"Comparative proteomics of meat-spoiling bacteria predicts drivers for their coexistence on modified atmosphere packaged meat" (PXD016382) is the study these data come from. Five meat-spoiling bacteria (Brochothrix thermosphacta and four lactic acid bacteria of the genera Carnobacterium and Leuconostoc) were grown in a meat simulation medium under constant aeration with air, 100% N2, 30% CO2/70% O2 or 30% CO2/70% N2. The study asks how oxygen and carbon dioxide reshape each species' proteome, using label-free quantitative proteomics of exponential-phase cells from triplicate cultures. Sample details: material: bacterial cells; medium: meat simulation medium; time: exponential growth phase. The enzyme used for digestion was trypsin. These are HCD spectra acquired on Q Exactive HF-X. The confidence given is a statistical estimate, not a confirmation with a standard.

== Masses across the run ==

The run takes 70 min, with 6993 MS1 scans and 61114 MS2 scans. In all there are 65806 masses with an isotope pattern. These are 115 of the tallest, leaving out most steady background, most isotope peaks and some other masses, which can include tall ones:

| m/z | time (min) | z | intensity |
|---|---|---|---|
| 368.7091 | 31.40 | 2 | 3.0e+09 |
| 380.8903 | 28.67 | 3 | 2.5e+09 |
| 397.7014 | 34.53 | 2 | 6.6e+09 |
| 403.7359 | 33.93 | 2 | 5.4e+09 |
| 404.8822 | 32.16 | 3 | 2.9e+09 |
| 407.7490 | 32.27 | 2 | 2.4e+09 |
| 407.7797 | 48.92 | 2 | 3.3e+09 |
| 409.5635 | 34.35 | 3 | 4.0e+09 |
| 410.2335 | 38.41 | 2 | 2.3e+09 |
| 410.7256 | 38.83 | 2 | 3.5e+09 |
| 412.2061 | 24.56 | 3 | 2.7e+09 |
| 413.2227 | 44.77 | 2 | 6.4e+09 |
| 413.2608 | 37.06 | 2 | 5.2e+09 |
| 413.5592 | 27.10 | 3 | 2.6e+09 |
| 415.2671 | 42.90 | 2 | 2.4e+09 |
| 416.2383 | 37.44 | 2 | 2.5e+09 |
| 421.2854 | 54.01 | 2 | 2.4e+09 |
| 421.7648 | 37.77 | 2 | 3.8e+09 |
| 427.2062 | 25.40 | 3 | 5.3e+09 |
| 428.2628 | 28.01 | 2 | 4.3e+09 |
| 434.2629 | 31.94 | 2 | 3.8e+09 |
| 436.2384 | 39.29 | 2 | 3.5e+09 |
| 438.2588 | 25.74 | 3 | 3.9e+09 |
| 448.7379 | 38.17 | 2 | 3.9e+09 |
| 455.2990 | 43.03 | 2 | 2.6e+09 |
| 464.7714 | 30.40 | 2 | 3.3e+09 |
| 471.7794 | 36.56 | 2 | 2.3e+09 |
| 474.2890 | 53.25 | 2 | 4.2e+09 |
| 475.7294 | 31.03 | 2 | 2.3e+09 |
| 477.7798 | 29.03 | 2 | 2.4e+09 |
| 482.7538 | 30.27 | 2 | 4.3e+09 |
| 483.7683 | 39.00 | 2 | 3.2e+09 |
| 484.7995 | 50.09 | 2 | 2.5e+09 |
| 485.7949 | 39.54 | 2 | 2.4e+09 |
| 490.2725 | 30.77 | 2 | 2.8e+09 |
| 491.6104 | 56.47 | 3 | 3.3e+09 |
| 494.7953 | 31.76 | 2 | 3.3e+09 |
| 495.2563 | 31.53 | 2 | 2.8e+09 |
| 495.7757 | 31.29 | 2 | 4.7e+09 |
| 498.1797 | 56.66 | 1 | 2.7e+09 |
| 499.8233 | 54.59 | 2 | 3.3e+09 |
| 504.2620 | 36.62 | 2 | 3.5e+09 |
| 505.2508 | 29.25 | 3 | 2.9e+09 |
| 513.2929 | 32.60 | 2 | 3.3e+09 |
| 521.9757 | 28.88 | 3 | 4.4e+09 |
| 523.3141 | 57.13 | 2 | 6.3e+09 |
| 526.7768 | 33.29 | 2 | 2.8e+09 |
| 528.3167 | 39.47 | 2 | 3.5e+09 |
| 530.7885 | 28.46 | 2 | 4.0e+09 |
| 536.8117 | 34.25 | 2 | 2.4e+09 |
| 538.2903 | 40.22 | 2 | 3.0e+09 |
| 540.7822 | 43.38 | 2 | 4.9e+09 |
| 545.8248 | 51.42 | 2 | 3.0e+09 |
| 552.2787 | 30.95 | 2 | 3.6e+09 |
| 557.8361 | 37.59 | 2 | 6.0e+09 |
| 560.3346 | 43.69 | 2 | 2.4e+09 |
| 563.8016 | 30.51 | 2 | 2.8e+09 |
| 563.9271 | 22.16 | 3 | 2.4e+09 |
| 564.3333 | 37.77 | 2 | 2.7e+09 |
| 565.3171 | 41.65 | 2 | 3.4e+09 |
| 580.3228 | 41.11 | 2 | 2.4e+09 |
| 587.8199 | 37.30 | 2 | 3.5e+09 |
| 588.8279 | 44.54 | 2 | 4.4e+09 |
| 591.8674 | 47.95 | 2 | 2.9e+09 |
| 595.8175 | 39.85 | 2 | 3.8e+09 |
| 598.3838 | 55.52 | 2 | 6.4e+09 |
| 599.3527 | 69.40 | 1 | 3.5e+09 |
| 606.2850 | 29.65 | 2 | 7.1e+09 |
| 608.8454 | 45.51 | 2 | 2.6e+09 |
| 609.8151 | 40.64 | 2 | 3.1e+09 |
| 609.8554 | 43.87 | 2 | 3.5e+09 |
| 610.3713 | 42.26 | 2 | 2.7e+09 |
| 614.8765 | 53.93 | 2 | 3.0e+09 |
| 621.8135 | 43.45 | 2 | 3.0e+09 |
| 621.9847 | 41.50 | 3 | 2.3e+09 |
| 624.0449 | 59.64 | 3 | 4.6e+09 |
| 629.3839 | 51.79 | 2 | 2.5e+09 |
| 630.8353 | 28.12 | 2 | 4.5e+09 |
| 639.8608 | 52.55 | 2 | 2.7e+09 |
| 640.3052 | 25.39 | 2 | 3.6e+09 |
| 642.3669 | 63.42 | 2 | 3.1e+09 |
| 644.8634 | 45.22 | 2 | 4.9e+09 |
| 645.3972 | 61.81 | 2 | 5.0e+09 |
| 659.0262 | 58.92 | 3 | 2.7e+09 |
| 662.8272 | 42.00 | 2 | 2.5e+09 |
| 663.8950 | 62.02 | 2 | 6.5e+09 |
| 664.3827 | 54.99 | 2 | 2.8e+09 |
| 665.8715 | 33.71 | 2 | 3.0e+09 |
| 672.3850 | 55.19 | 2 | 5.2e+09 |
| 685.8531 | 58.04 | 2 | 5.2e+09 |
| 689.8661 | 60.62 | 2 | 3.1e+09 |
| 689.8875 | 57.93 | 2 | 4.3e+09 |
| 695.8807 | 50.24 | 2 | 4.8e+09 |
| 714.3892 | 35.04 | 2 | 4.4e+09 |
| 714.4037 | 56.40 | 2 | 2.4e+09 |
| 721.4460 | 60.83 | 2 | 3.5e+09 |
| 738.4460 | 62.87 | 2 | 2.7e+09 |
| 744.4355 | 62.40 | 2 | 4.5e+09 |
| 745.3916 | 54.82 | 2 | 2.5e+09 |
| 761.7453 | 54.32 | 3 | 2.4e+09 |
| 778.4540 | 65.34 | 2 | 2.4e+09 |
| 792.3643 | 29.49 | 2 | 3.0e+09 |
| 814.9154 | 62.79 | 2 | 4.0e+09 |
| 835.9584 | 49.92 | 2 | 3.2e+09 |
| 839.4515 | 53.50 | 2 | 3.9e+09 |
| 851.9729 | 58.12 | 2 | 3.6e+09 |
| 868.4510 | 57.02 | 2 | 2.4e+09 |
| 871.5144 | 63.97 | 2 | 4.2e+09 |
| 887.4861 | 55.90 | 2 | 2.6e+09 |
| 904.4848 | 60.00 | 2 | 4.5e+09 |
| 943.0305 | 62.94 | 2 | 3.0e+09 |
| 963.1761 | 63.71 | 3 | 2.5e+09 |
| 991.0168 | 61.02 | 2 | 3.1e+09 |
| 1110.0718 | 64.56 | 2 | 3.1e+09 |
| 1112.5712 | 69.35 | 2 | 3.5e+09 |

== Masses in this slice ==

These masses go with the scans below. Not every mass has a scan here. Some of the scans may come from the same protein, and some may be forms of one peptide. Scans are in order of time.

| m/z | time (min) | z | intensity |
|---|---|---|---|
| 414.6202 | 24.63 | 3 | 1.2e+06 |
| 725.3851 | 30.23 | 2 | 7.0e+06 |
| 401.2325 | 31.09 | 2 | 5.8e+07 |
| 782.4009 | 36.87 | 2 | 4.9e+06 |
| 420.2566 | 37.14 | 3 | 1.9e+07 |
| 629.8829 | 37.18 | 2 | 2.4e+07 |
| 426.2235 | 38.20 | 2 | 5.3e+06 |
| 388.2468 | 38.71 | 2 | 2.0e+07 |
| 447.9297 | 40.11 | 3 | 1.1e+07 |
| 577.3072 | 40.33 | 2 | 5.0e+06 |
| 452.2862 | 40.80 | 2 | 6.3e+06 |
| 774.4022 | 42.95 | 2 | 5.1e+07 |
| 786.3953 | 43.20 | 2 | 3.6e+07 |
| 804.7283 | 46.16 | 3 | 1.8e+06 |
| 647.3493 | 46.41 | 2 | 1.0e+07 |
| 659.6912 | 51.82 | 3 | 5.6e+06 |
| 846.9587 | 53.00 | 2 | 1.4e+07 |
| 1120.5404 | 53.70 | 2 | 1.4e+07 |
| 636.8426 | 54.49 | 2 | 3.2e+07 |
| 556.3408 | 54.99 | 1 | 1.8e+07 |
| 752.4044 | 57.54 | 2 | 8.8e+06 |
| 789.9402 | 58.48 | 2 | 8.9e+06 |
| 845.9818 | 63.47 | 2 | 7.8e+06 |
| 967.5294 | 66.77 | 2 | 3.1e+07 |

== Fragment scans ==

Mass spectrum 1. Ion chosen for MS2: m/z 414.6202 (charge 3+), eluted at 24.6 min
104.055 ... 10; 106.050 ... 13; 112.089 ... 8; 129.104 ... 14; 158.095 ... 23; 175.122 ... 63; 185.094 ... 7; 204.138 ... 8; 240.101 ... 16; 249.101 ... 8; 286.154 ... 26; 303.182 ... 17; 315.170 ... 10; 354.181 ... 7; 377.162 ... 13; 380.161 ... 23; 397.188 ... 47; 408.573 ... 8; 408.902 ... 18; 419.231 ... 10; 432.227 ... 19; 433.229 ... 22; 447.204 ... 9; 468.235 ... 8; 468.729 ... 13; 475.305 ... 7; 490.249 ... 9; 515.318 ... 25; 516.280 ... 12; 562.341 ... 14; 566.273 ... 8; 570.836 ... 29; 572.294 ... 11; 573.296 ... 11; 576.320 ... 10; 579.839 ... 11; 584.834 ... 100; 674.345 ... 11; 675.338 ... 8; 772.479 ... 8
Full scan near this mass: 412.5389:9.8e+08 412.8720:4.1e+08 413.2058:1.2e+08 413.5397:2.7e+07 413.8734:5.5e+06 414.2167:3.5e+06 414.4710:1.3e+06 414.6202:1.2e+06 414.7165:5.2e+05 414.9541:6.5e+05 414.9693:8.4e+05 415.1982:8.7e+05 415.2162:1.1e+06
Interpreted peaks: none made
Match: not identified

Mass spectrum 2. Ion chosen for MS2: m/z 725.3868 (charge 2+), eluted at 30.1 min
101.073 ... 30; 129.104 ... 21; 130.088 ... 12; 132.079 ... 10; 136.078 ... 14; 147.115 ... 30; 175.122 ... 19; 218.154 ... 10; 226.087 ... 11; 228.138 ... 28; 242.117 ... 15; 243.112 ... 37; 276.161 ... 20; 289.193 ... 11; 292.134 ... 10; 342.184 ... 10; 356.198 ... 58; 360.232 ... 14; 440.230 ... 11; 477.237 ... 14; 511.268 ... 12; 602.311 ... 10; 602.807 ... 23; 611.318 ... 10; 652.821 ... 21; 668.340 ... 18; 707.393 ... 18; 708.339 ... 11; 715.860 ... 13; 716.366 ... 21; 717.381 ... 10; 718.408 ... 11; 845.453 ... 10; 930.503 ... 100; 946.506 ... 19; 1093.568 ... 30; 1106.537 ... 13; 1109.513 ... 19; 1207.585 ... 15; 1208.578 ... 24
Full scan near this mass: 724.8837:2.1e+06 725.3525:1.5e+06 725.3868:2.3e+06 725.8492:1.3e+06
Interpreted peaks:
ion	m/z
y1	147.115
y2	276.161
y5	477.237
y9	930.503
y10	1093.568
y11²⁺	611.318
y12²⁺	668.340
b2	228.138
b3	356.198
y1-H2O	129.104
y1-NH3	130.088
y11-H2O²⁺	602.311
y11-NH3²⁺	602.807
prec-NH3²⁺	716.366
int(NQ)	243.112
int(QY)	292.134
Q immonium	101.073
Y immonium	136.078
Match: LNQYPDKLSGGEK isolated at M+1
Reliability: 0.99
Source protein: ABC transporter ATP-binding protein (MX635_10685, A0AAW8REE0)

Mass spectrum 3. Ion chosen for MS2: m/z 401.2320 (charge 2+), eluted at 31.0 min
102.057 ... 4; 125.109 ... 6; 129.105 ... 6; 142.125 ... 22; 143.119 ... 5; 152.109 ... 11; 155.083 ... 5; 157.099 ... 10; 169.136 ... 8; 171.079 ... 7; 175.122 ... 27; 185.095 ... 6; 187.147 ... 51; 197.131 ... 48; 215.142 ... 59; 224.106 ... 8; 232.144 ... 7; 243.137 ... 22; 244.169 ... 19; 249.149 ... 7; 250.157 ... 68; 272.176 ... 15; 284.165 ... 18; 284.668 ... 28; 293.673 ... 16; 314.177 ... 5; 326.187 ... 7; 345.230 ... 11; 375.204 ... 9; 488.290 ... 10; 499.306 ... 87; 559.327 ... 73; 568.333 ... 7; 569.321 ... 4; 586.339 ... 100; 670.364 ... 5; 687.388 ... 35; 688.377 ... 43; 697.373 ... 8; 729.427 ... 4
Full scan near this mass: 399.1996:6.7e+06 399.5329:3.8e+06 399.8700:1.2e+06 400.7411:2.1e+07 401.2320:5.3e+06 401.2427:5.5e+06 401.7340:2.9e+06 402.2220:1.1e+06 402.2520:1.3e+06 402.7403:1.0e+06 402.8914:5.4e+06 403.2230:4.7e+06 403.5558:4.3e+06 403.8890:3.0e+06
Interpreted peaks:
ion	m/z
y1	175.122
y3	375.204
y4	488.290
y5	559.327
y6	688.377
b2	243.137
b3	314.177
y6-H2O	670.364
a2	215.142
E immonium	102.057
Match: IEALAER
Reliability: 0.75
Also possible: other - 0.25
Source protein: L-cystine uptake protein TcyP (CKN69_05970, A0A4R9CJ90), if the peptide is right

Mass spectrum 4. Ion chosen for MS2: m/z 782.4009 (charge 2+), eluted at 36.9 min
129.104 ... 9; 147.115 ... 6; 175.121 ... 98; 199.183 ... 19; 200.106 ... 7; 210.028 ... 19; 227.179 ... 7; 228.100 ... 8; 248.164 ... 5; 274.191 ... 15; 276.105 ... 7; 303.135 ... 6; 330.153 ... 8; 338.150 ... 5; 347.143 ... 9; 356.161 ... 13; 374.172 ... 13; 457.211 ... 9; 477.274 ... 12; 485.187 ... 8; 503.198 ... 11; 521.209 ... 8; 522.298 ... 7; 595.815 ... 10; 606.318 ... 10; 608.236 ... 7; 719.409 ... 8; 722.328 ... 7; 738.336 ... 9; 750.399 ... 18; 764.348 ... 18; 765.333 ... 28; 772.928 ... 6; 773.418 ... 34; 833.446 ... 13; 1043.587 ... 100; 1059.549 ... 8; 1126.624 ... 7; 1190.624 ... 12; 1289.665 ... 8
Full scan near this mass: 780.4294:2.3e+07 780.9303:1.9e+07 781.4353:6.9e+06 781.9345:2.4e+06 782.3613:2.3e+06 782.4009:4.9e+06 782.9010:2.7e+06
Interpreted peaks:
ion	m/z
y1	147.115
y2	248.164
y4	477.274
y5	606.318
y6	719.409
y7	833.446
y9	1043.587
y9²⁺	522.298
y10	1190.624
y10²⁺	595.815
b4	303.135
b5	374.172
b6	521.209
y1-H2O	129.104
y10-CH4SO	1126.624
b3-H2O	228.100
b5-H2O	356.161
b6-CH4SO	457.211
b6-H2O	503.198
prec-CH4SO²⁺	750.399
int(AGA)	200.106
int(GAM(ox))	276.105
int(AGAM(ox))	347.143
Match: SSAGAM(ox)PLNIETQTK
Reliability: 0.99
Source protein: L-cystine uptake protein TcyP (CKN69_05970, A0A4R9CJ90)

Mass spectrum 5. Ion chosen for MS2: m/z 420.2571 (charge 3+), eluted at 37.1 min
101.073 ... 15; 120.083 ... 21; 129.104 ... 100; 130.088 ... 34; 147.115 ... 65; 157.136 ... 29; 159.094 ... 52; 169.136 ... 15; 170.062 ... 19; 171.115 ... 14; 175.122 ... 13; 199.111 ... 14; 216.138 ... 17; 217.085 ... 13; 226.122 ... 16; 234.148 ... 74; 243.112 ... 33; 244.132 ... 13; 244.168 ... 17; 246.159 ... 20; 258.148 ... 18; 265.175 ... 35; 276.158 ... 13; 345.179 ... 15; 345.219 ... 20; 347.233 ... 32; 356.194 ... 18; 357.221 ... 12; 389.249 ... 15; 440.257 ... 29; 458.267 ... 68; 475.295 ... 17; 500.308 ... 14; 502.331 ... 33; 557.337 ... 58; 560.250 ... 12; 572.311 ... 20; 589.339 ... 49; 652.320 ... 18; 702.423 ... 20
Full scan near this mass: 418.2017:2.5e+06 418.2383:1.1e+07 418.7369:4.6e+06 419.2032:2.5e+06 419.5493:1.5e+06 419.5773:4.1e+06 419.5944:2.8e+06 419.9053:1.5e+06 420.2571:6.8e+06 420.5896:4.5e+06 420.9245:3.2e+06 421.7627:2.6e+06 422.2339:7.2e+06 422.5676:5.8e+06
Interpreted peaks:
ion	m/z
y1	147.115
y2	234.148
y3	347.233
y4	475.295
y5	589.339
y6	702.423
b2	217.085
b3	345.179
b4	458.267
b5	557.337
y1-H2O	129.104
y1-NH3	130.088
y2-H2O	216.138
y5-NH3	572.311
b4-H2O	440.257
int(NQ)	243.112
int(DK)	244.132
int(DKL)	357.221
Q immonium	101.073
Match: TDKLVLNQISK
Reliability: 0.99
Source protein: ABC transporter ATP-binding protein (MX635_10685, A0AAW8REE0)

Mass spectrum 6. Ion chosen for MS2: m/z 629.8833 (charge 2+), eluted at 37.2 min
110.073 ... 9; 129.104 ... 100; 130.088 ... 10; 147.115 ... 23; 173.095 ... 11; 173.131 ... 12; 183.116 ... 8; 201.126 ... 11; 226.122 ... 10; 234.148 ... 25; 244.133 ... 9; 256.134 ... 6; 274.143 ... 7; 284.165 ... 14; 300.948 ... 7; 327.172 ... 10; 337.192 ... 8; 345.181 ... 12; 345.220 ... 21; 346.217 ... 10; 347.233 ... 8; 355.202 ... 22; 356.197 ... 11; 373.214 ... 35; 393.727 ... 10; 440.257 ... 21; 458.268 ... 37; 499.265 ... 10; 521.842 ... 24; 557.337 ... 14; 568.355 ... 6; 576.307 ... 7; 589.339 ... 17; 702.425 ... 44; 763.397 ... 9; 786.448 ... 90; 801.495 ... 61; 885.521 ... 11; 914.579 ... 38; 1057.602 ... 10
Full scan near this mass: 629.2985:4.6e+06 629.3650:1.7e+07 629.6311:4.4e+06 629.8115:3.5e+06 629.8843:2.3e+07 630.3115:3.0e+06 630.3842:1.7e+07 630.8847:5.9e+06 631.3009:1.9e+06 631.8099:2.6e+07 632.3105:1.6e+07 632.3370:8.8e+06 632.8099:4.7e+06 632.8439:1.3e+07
The same neutral mass as scan 5, in a different charge state and at about the same time. The peaks in common include scan 5's b3, b4, b5, y1, y2, y3, y5 and y6.
Interpreted peaks:
ion	m/z
y1	147.115
y2	234.148
y3	347.233
y5	589.339
y6	702.425
y7	801.495
y8	914.579
y9²⁺	521.842
b3	345.181
b4	458.268
b5	557.337
y1-H2O	129.104
y1-NH3	130.088
b3-H2O	327.172
b4-H2O	440.257
int(DK)	244.133
int(LNQ)	356.197
Match: TDKLVLNQISK
Reliability: 0.99
Source protein: ABC transporter ATP-binding protein (MX635_10685, A0AAW8REE0)
Likely also present: VTTAVPLTEAQK, charge 2, m/z 629.37; its peaks: b2 201.126, b4 373.214, y5 576.307, y7 786.448, y8 885.521, y10 1057.602

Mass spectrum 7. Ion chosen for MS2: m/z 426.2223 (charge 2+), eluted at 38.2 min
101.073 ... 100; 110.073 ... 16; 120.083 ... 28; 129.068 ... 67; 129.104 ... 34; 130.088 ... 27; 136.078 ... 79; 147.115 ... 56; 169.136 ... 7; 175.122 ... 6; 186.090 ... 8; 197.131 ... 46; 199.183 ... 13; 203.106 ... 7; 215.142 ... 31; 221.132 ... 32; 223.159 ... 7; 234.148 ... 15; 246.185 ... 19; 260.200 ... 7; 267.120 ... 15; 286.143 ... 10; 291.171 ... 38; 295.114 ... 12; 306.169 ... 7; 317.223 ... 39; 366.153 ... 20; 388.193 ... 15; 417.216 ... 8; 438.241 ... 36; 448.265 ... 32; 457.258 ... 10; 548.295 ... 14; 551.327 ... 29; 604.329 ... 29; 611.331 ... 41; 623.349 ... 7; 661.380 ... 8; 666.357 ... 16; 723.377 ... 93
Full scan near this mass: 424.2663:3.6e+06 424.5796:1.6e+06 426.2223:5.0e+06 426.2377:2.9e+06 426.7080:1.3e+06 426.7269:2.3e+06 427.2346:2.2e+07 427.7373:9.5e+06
Interpreted peaks:
ion	m/z
y1	147.115
y2	234.148
y3	291.171
y4	438.241
y5	551.327
y6	666.357
y7	723.377
b2	129.068
b3	186.090
y1-H2O	129.104
y1-NH3	130.088
a2	101.073
prec-H2O²⁺	417.216
int(GDL)	286.143
F immonium	120.083
Match: GAGDLFGSK
Reliability: 0.99
Source protein: ATP-dependent DNA helicase RecG (CKN69_10800, A0A7Z8CXD9)

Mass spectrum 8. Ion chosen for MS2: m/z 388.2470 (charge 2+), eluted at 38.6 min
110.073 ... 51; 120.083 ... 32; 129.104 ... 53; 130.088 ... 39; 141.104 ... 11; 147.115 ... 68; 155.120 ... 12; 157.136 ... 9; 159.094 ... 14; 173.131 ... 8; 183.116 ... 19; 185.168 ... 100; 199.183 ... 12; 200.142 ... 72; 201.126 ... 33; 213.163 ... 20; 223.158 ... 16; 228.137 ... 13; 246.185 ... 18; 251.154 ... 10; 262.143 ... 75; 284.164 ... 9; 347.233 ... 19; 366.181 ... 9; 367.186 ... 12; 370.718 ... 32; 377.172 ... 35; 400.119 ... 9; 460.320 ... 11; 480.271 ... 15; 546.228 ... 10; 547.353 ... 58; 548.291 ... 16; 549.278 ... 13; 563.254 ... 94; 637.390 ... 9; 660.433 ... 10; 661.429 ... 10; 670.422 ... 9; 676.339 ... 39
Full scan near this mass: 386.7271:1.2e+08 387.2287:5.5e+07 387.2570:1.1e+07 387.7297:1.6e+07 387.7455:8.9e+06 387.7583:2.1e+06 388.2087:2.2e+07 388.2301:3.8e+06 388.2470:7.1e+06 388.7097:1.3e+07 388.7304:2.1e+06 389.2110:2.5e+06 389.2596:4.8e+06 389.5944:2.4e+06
Interpreted peaks:
ion	m/z
y1	147.115
y2	246.185
y3	347.233
y4	460.320
y5	547.353
y6	660.433
b2	228.137
y1-H2O	129.104
y1-NH3	130.088
a2	200.142
Match: NLSLTVK isolated at M+1
Reliability: 0.99
Source protein: ABC transporter ATP-binding protein (MX635_10685, A0AAW8REE0)

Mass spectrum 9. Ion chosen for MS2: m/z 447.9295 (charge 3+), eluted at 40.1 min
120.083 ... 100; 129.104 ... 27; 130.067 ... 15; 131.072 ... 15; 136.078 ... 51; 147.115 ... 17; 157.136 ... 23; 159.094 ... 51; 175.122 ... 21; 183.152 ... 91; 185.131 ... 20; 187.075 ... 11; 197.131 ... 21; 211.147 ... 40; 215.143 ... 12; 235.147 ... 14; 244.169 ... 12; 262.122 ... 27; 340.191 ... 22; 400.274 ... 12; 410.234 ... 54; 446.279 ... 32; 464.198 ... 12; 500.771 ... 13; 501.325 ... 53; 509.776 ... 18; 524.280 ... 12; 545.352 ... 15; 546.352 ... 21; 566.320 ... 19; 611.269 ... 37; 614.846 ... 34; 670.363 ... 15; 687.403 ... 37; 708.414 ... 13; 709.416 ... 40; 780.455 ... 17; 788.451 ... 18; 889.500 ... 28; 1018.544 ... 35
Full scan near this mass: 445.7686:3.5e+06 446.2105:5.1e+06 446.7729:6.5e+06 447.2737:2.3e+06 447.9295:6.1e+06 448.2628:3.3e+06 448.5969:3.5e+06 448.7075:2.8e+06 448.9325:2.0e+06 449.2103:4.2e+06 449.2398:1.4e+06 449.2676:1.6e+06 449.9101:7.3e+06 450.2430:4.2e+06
Interpreted peaks:
ion	m/z
y1	147.115
y2	244.169
y3	400.274
y4	501.325
y5	687.403
y6	788.451
y7	889.500
y8	1018.544
y8²⁺	509.776
y9²⁺	566.320
y10²⁺	614.846
y10³⁺	410.234
b2	211.147
y1-H2O	129.104
y8-H2O²⁺	500.771
a2	183.152
int(PIE)	340.191
W immonium	159.094
Match: IPIETTWTRPK
Reliability: 0.99
Source protein: ATP-dependent DNA helicase RecG (CKN69_10800, A0A7Z8CXD9)

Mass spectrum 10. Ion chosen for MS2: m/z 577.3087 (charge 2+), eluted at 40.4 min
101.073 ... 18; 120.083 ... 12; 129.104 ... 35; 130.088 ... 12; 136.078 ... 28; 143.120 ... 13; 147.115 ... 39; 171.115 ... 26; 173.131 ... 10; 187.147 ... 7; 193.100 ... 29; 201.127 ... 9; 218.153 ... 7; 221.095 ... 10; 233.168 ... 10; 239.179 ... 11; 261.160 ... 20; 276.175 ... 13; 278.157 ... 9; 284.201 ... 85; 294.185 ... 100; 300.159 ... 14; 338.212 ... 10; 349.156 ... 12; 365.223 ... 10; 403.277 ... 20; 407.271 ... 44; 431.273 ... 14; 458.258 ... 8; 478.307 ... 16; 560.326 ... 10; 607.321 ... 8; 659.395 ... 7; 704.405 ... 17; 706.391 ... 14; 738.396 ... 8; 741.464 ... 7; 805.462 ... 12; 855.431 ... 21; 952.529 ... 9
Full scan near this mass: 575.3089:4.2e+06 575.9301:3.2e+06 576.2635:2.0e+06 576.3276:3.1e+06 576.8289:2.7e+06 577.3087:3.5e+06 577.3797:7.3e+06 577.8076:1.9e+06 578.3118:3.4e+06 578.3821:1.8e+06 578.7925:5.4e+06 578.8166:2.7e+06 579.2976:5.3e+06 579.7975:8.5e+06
Interpreted peaks:
ion	m/z
y1	147.115
y2	218.153
y5	607.321
y6	706.391
y7	805.462
b2	221.095
b3	349.156
y1-H2O	129.104
y1-NH3	130.088
y2-NH3	201.127
y7-CH4SO	741.464
y8-H2O²⁺	458.258
a2	193.100
Q immonium	101.073
Y immonium	136.078
Match: GYQVVEM(ox)IAK
Reliability: 0.98
Source protein: ABC transporter ATP-binding protein (MX635_10685, A0AAW8REE0)

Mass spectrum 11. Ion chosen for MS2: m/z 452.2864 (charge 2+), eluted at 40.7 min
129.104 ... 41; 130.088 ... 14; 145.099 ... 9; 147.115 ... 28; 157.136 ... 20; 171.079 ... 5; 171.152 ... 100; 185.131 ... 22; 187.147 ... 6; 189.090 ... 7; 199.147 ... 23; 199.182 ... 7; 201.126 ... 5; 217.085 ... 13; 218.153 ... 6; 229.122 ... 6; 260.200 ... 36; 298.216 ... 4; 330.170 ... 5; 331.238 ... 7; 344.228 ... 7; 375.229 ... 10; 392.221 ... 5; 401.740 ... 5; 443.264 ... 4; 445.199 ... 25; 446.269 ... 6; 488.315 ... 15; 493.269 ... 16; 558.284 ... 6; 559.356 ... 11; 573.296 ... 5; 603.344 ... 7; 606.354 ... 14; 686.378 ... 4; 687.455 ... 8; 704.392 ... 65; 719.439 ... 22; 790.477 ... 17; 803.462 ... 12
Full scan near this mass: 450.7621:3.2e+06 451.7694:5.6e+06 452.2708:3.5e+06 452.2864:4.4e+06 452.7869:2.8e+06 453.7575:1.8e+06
Interpreted peaks:
ion	m/z
y1	147.115
y4	392.221
y5	493.269
y6	606.354
y7	719.439
y8	790.477
b2	185.131
b3	298.216
y1-H2O	129.104
y1-NH3	130.088
a2	157.136
Match: IALLTGSTK
Reliability: 0.99
Source protein: ATP-dependent DNA helicase RecG (CKN69_10800, A0A7Z8CXD9)
Likely also present: VVTDLDLK, charge 2, m/z 451.77; its peaks: b2 199.147, y2 260.200, y3 375.229, y4 488.315, y5 603.344, y6 704.392, y7 803.462

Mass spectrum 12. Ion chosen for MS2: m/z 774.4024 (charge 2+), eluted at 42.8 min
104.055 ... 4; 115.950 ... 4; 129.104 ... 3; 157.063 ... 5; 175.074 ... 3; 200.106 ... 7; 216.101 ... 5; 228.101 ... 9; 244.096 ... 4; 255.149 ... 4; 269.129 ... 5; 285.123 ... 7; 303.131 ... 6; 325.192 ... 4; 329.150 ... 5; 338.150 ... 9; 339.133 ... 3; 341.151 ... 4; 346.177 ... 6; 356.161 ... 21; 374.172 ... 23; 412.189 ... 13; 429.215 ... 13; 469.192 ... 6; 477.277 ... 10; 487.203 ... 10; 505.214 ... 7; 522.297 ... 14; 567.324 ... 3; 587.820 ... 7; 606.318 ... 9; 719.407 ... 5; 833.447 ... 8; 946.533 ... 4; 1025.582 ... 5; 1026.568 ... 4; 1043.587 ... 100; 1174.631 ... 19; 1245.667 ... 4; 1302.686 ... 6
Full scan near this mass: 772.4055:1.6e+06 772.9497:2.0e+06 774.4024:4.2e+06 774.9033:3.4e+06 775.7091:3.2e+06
Against scan 4, this peptide measures about 16.00 Da lighter. Recurring here: that scan's b4, b5, y4, y5, y6, y7, y9 and y9²⁺. Shifted by that mass, divided by the ion's charge: that scan's b6 to 505.214, y10 to 1174.631, y10²⁺ to 587.820.
Interpreted peaks:
ion	m/z
y4	477.277
y5	606.318
y6	719.407
y7	833.447
y8	946.533
y9	1043.587
y9²⁺	522.297
y10	1174.631
y10²⁺	587.820
y11	1245.667
y12	1302.686
b2	175.074
b4	303.131
b5	374.172
b6	505.214
y1-H2O	129.104
y9-H2O	1025.582
y9-NH3	1026.568
b2-H2O	157.063
b3-H2O	228.101
b4-H2O	285.123
b5-H2O	356.161
b6-H2O	487.203
a5	346.177
int(AGA)	200.106
int(SAG)	216.101
int(PLN)	325.192
int(PLNIE)	567.324
M immonium	104.055
Match: SSAGAMPLNIETQTK
Reliability: 0.99
Source protein: L-cystine uptake protein TcyP (CKN69_05970, A0A4R9CJ90)

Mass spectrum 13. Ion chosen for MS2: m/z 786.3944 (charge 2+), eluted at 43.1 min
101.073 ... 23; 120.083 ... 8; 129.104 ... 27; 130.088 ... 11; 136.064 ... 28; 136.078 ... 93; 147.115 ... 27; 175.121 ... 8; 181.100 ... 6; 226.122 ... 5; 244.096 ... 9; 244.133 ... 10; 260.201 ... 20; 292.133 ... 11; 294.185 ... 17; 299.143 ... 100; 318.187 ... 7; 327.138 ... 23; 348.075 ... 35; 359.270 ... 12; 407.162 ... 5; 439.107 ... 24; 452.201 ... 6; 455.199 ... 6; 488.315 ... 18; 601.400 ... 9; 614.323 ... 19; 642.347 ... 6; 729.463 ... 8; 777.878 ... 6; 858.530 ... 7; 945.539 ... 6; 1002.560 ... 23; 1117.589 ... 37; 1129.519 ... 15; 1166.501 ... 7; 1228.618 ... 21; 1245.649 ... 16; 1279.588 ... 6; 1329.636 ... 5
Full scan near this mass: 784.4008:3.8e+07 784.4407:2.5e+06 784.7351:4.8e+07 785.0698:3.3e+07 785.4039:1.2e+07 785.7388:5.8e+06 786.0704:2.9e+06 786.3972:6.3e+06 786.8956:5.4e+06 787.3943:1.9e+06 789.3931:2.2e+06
Interpreted peaks:
ion	m/z
y1	147.115
y2	260.201
y3	359.270
y4	488.315
y5	601.400
y6	729.463
y8	945.539
y9	1002.560
y10	1117.589
y11	1245.649
b2	327.138
b3	455.199
y1-H2O	129.104
y1-NH3	130.088
y11-NH3	1228.618
y11-H2O²⁺	614.323
a2	299.143
prec-NH3²⁺	777.878
int(QD)	244.096
int(YQ)	292.133
int(YQD)	407.162
Q immonium	101.073
Y immonium	136.078
Match: YYQDGSEQIEVLK
Reliability: 0.99
Source protein: ABC transporter ATP-binding protein (MX635_10685, A0AAW8REE0)
Likely also present: KDTVGEEDYEIFK, charge 2, m/z 786.89; its peaks: b2 244.133, y2 294.185, y9 1129.519, b10 1166.501, b11 1279.588, y11 1329.636

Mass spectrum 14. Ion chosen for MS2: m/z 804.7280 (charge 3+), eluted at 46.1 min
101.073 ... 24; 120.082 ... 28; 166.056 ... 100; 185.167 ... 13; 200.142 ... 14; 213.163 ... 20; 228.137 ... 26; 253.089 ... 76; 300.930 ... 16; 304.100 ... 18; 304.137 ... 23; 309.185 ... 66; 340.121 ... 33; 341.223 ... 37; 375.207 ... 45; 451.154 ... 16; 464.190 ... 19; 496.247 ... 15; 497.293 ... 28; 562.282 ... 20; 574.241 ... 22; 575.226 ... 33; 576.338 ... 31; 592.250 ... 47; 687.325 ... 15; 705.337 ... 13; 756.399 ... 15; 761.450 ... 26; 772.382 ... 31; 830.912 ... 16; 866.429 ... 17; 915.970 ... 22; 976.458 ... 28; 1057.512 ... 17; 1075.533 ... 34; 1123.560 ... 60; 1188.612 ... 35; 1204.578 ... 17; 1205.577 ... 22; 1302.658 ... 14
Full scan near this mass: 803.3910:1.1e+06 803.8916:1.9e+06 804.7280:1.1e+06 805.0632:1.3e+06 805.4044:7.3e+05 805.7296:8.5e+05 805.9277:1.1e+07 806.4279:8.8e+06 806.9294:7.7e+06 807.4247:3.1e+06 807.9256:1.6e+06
Interpreted peaks:
ion	m/z
y1	166.056
y2	253.089
y3	340.121
b8	976.458
b9	1075.533
b10	1188.612
b11	1302.658
b14²⁺	830.912
b15²⁺	866.429
b16²⁺	915.970
y4-H2O	451.154
b6-H2O	756.399
b9-H2O	1057.512
F immonium	120.082
Match: RINEFNSDVLNDKDAVIESSM(ox)
Reliability: 0.99
Source protein: L-cystine uptake protein TcyP (CKN69_05970, A0A4R9CJ90)

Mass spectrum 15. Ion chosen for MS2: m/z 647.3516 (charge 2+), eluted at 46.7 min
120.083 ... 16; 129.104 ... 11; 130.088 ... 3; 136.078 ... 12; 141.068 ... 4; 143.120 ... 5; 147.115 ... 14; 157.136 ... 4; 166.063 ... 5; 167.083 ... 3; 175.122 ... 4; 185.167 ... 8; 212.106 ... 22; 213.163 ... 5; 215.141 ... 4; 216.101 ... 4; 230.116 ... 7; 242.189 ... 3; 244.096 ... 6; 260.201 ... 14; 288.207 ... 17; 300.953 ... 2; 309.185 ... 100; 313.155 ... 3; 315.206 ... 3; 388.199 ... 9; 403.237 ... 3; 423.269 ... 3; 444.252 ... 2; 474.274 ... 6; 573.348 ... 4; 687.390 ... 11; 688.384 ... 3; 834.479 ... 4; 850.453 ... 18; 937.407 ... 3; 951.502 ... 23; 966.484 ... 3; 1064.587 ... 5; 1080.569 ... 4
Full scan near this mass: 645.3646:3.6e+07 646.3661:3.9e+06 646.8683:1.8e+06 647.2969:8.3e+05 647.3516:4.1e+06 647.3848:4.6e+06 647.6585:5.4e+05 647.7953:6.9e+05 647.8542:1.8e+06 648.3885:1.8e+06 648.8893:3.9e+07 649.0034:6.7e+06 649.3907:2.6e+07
Interpreted peaks:
ion	m/z
y1	175.122
y2	288.207
y3	403.237
y4	474.274
y5	573.348
y6	687.390
y7	850.453
y8	951.502
y9	1064.587
b3	230.116
b5	444.252
b2-H2O	141.068
b3-H2O	212.106
Y immonium	136.078
Match: GTALTYNVADLR
Reliability: 0.99
Source protein: ATP-dependent DNA helicase RecG (CKN69_10800, A0A7Z8CXD9)

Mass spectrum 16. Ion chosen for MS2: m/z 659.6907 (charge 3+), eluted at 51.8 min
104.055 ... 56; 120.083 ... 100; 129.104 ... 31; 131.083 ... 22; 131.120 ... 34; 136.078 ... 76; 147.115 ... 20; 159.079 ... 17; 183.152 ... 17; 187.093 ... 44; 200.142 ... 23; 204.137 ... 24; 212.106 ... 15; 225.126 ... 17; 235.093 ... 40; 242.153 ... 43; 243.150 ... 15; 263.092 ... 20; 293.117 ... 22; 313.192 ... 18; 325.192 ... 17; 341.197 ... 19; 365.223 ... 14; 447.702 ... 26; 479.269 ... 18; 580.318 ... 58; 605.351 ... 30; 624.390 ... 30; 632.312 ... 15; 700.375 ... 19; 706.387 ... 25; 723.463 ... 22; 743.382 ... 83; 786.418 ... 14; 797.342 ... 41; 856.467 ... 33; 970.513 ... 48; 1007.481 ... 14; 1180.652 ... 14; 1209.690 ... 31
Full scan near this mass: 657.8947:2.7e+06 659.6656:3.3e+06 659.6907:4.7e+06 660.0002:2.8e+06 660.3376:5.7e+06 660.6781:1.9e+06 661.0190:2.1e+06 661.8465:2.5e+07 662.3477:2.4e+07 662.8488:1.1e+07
Interpreted peaks:
ion	m/z
y1	147.115
y2	204.137
y3	341.197
y6	624.390
y7	723.463
y11	1209.690
y11²⁺	605.351
b2	242.153
b3	313.192
y1-H2O	129.104
b2-NH3	225.126
F immonium	120.083
Y immonium	136.078
Match: LQAYYEPNFQVGLLHGK
Reliability: 0.99
Source protein: ATP-dependent DNA helicase RecG (CKN69_10800, A0A7Z8CXD9)
Likely also present: MMNKYEPLNLYTNFAK, charge 3, m/z 659.67; its peaks: b2 263.092, y3 365.223, y4 479.269, y5 580.318, y6 743.382, b6 797.342, y7 856.467, y8 970.513, b8 1007.481, y10 1180.652

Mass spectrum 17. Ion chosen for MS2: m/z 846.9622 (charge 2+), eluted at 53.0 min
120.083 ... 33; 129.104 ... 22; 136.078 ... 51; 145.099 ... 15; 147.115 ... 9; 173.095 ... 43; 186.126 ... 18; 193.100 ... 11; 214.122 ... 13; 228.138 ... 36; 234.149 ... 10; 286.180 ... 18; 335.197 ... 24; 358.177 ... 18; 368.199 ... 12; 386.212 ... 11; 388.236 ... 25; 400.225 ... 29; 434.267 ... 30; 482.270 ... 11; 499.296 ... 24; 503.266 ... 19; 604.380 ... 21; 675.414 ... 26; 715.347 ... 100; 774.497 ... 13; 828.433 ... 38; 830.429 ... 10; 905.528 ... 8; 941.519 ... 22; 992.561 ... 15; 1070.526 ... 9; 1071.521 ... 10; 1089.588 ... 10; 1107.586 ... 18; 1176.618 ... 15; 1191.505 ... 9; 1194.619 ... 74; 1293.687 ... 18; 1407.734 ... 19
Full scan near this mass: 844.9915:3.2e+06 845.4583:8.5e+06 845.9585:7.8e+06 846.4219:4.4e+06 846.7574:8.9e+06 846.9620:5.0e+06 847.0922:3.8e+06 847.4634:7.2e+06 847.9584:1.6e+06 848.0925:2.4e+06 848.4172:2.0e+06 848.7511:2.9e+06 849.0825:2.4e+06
Interpreted peaks:
ion	m/z
y1	147.115
y2	234.149
y3	335.197
y4	434.267
y6	604.380
y7	675.414
y9	905.528
y10	992.561
y11	1107.586
y12	1194.619
y13	1293.687
y14	1407.734
b2	173.095
b3	286.180
b4	400.225
b5	499.296
y1-H2O	129.104
y11-H2O	1089.588
y12-H2O	1176.618
b5-NH3	482.270
b11-H2O	1071.521
a2	145.099
int(NV-CO)	186.126
int(NV)	214.122
int(IN)	228.138
Match: TAINVSDSMVAGIVTSK
Reliability: 0.99
Source protein: L-cystine uptake protein TcyP (CKN69_05970, A0A4R9CJ90)
Likely also present: GALKEEANAEGYESFIIPDDVGGR, charge 3, m/z 846.42; its peaks: y4 388.236, y5 503.266, y7 715.347, y8 828.433, y9 941.519, b11 1070.526

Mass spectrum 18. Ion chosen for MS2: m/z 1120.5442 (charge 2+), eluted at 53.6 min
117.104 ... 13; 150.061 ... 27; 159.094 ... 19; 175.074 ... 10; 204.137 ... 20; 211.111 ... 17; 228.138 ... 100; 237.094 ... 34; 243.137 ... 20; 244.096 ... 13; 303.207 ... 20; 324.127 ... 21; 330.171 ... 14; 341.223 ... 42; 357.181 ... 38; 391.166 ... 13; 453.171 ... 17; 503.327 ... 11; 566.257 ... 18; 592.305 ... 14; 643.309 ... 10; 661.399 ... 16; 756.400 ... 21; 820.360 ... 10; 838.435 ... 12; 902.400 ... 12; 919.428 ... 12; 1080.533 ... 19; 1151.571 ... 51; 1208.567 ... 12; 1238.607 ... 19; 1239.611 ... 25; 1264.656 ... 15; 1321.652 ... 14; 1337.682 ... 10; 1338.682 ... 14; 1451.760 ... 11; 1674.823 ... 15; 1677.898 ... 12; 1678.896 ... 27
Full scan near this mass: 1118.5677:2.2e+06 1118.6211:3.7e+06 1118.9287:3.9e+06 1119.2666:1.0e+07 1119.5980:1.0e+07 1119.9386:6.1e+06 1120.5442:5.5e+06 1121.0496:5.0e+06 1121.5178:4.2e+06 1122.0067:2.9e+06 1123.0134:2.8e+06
Interpreted peaks:
ion	m/z
y1	150.061
y2	237.094
y3	324.127
y4	453.171
y5	566.257
y11	1208.567
y12	1321.652
b2	228.138
b3	357.181
b7	820.360
b8	919.428
b15	1674.823
b2-NH3	211.111
b8-NH3	902.400
int(SS)	175.074
int(IE)	243.137
int(NE)	244.096
int(IES)	330.171
int(NEF)	391.166
Match: INEFNSDVLNDKDAVIESSM
Reliability: 0.99
Source protein: L-cystine uptake protein TcyP (CKN69_05970, A0A4R9CJ90)
Likely also present: ANWGSDDC(cam)AIAC(cam)C(cam)VSATVVGK, charge 2, m/z 1121.00; its peaks: y2 204.137, y3 303.207, y5 503.327, y7 661.399, y10 1080.533, y11 1151.571, y12 1264.656

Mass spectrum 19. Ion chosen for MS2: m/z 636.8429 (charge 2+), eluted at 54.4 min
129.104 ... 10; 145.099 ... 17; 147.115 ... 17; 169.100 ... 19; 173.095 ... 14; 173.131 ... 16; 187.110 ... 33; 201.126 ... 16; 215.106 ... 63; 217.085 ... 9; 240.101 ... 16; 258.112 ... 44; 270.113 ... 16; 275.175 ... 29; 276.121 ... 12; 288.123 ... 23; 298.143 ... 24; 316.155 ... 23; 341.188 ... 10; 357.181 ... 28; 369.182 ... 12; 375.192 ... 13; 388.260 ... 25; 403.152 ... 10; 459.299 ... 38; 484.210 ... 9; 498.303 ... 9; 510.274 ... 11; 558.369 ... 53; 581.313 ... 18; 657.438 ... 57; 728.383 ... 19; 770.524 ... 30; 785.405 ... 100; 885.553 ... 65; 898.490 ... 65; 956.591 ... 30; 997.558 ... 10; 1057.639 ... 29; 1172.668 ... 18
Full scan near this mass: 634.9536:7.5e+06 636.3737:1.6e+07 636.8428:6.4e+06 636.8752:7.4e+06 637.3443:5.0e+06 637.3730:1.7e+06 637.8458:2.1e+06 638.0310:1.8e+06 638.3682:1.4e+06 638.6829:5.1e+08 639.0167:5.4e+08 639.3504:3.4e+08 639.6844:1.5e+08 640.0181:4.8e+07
Interpreted peaks:
ion	m/z
y4	510.274
y5	581.313
y6	728.383
y7	785.405
y8	898.490
y9	997.558
b3	276.121
b4	375.192
b3-H2O	258.112
b4-H2O	357.181
Match: SSTVLGFAFTSR
Reliability: 0.99
Source protein: L-cystine uptake protein TcyP (CKN69_05970, A0A4R9CJ90)
Likely also present: VDTADLVVALGAK, charge 2, m/z 636.38; its peaks: y1 147.115, b2 215.106, y3 275.175, b3 316.155, y4 388.260, y5 459.299, y6 558.369, y7 657.438, y8 770.524, y9 885.553, y10 956.591, y11 1057.639, y12 1172.668

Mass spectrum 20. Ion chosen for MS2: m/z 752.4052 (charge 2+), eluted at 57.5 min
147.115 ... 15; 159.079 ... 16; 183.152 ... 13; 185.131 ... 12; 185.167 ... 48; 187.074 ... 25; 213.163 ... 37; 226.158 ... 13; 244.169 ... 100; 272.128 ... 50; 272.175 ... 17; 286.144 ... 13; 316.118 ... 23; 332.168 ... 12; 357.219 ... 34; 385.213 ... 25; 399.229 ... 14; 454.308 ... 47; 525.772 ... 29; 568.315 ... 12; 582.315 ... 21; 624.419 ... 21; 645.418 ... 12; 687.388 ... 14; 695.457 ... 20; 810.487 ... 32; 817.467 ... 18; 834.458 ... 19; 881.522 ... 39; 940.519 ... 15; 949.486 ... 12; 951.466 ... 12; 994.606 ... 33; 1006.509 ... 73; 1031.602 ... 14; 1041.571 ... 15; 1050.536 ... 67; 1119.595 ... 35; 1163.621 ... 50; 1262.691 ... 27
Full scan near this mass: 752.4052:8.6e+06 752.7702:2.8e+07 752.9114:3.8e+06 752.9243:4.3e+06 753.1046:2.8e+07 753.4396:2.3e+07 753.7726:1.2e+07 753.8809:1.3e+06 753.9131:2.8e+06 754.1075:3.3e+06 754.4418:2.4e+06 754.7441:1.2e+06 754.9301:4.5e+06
Interpreted peaks:
ion	m/z
y7	687.388
y8	834.458
y9	949.486
y10	1006.509
y11	1119.595
b3	272.128
b4	385.213
a4	357.219
int(GDI)	286.144
int(GDII)	399.229
Match: VGDIIGDFGALEAAR
Reliability: 0.90
Source protein: ATP-dependent DNA helicase RecG (CKN69_10800, A0A7Z8CXD9)

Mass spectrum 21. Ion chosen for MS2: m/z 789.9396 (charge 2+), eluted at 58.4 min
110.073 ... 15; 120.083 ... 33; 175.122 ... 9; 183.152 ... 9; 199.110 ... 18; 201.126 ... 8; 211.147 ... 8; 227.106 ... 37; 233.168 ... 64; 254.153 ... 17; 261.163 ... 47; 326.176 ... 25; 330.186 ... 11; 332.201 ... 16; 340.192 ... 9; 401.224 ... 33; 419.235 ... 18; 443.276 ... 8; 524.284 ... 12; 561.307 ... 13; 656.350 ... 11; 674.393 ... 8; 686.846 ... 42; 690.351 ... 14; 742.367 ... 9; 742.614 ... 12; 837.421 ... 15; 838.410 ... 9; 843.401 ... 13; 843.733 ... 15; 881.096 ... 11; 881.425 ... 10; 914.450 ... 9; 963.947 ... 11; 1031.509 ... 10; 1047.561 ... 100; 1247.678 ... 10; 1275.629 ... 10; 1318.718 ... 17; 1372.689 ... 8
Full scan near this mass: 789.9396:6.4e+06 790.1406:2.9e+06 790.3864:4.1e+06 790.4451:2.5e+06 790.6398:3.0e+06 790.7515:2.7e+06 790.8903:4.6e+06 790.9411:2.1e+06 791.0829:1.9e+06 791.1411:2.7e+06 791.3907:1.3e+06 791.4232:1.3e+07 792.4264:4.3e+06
Interpreted peaks:
ion	m/z
y5	561.307
y6	674.393
y9	1047.561
y9²⁺	524.284
y11	1247.678
y12	1318.718
b2	261.163
b3	332.201
b4	419.235
b4-H2O	401.224
a2	233.168
int(LP-CO)	183.152
int(SL)	201.126
int(LP)	211.147
F immonium	120.083
Match: FIASLPFELTNAQK
Reliability: 0.90
Source protein: ATP-dependent DNA helicase RecG (CKN69_10800, A0A7Z8CXD9)

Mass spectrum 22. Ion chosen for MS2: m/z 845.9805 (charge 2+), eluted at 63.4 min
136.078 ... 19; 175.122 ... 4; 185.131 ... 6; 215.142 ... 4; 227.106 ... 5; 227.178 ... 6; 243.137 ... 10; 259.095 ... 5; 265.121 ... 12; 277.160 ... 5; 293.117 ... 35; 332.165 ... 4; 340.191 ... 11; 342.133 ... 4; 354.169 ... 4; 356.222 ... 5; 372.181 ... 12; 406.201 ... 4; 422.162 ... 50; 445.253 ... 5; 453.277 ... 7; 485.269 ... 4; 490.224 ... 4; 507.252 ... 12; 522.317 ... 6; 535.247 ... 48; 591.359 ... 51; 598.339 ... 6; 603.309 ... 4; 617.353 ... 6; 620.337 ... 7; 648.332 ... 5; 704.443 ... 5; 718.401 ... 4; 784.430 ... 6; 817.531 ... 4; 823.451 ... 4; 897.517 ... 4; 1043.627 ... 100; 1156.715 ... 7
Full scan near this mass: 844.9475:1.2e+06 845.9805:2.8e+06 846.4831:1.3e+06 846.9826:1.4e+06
Interpreted peaks:
ion	m/z
y5	591.359
y6	704.443
y7	817.531
y9	1043.627
y9²⁺	522.317
y10	1156.715
b2	293.117
b3	422.162
b4	535.247
b5	648.332
a2	265.121
a4	507.252
a5	620.337
int(EL-CO)	215.142
int(PE)	227.106
int(LI)	227.178
int(EL)	243.137
int(EE)	259.095
int(YL)	277.160
int(PAY)	332.165
int(IPE)	340.191
int(EEL-H2O)	354.169
int(ELI)	356.222
int(EEL)	372.181
int(IPAY)	445.253
int(ELIP)	453.277
int(EELI)	485.269
Y immonium	136.078
Match: YEELIPEIIPAYLK
Reliability: 0.99
Source protein: ATP-dependent DNA helicase RecG (CKN69_10800, A0A7Z8CXD9)

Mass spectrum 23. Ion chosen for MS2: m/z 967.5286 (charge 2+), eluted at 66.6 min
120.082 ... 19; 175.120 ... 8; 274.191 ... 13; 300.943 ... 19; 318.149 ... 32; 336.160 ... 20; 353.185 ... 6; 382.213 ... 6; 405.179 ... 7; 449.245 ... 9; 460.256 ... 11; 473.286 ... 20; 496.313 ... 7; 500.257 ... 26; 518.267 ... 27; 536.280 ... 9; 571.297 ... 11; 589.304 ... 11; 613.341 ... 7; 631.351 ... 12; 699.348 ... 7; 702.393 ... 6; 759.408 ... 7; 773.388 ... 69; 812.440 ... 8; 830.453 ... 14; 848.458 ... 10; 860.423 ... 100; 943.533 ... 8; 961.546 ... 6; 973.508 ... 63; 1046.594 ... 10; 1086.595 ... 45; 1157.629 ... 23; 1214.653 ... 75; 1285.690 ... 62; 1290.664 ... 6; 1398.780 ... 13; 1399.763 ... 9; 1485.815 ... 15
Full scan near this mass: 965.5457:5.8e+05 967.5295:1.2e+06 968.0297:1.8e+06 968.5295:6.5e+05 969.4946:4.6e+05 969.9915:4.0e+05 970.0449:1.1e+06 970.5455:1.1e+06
Interpreted peaks:
ion	m/z
y1	175.120
y2	274.191
y4	460.256
y5	589.304
y7	773.388
y8	860.423
y9	973.508
y10	1086.595
y11	1157.629
y12	1214.653
y13	1285.690
y14	1398.780
y15	1485.815
b3	336.160
b4	449.245
b5	536.280
b9	848.458
b10	961.546
y5-H2O	571.297
b3-H2O	318.149
b5-H2O	518.267
b6-H2O	631.351
b7-H2O	702.393
b8-H2O	759.408
b9-H2O	830.453
b10-H2O	943.533
F immonium	120.082
Match: STFLSIAGALLSPSEGEVR
Reliability: 0.99
Source protein: ABC transporter ATP-binding protein (MX635_10685, A0AAW8REE0)

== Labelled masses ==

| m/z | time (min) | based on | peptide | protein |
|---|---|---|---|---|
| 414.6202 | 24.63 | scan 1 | unknown | - |
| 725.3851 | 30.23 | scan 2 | LNQYPDKLSGGEK isolated at M+1 | ABC transporter ATP-binding protein (A0AAW8REE0) |
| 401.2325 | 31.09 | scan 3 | IEALAER (uncertain) | L-cystine uptake protein TcyP (A0A4R9CJ90), if the peptide is right |
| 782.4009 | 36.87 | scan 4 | SSAGAM(ox)PLNIETQTK | L-cystine uptake protein TcyP (A0A4R9CJ90) |
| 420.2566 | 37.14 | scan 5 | TDKLVLNQISK | ABC transporter ATP-binding protein (A0AAW8REE0) |
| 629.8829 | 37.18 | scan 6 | TDKLVLNQISK | ABC transporter ATP-binding protein (A0AAW8REE0) |
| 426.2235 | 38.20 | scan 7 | GAGDLFGSK | ATP-dependent DNA helicase RecG (A0A7Z8CXD9) |
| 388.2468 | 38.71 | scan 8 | NLSLTVK isolated at M+1 | ABC transporter ATP-binding protein (A0AAW8REE0) |
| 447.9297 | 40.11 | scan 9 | IPIETTWTRPK | ATP-dependent DNA helicase RecG (A0A7Z8CXD9) |
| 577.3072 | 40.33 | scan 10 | GYQVVEM(ox)IAK | ABC transporter ATP-binding protein (A0AAW8REE0) |
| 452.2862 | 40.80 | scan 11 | IALLTGSTK | ATP-dependent DNA helicase RecG (A0A7Z8CXD9) |
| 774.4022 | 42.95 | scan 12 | SSAGAMPLNIETQTK | L-cystine uptake protein TcyP (A0A4R9CJ90) |
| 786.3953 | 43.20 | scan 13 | YYQDGSEQIEVLK | ABC transporter ATP-binding protein (A0AAW8REE0) |
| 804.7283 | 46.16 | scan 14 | RINEFNSDVLNDKDAVIESSM(ox) | L-cystine uptake protein TcyP (A0A4R9CJ90) |
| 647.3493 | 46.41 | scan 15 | GTALTYNVADLR | ATP-dependent DNA helicase RecG (A0A7Z8CXD9) |
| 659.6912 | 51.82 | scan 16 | LQAYYEPNFQVGLLHGK | ATP-dependent DNA helicase RecG (A0A7Z8CXD9) |
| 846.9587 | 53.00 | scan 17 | TAINVSDSMVAGIVTSK | L-cystine uptake protein TcyP (A0A4R9CJ90) |
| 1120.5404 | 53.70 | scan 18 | INEFNSDVLNDKDAVIESSM | L-cystine uptake protein TcyP (A0A4R9CJ90) |
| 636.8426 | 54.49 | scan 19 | SSTVLGFAFTSR | L-cystine uptake protein TcyP (A0A4R9CJ90) |
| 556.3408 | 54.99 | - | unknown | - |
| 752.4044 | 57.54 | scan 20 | VGDIIGDFGALEAAR | ATP-dependent DNA helicase RecG (A0A7Z8CXD9) |
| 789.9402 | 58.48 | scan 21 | FIASLPFELTNAQK | ATP-dependent DNA helicase RecG (A0A7Z8CXD9) |
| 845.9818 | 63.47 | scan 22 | YEELIPEIIPAYLK | ATP-dependent DNA helicase RecG (A0A7Z8CXD9) |
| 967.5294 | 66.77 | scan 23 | STFLSIAGALLSPSEGEVR | ABC transporter ATP-binding protein (A0AAW8REE0) |

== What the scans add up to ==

- Scans 2, 5, 6, 8, 10, 13 and 23: 6 peptides of ABC transporter ATP-binding protein (MX635_10685, A0AAW8REE0). These scans cover residues 2-32, 48-66, 137-149 and 179-188 of its 224 residues.
- Scans 4, 12, 14, 17, 18 and 19: 5 peptides of L-cystine uptake protein TcyP (CKN69_05970, A0A4R9CJ90). These scans cover residues 297-323 and 427-464 of its 464 residues. Scan 3 may belong here too.
- Scans 7, 9, 11, 15, 16, 20, 21 and 22: 8 peptides of ATP-dependent DNA helicase RecG (CKN69_10800, A0A7Z8CXD9). These scans cover residues 168-181, 237-248, 250-263, 337-345, 441-451, 495-511, 615-623 and 632-646 of its 682 residues.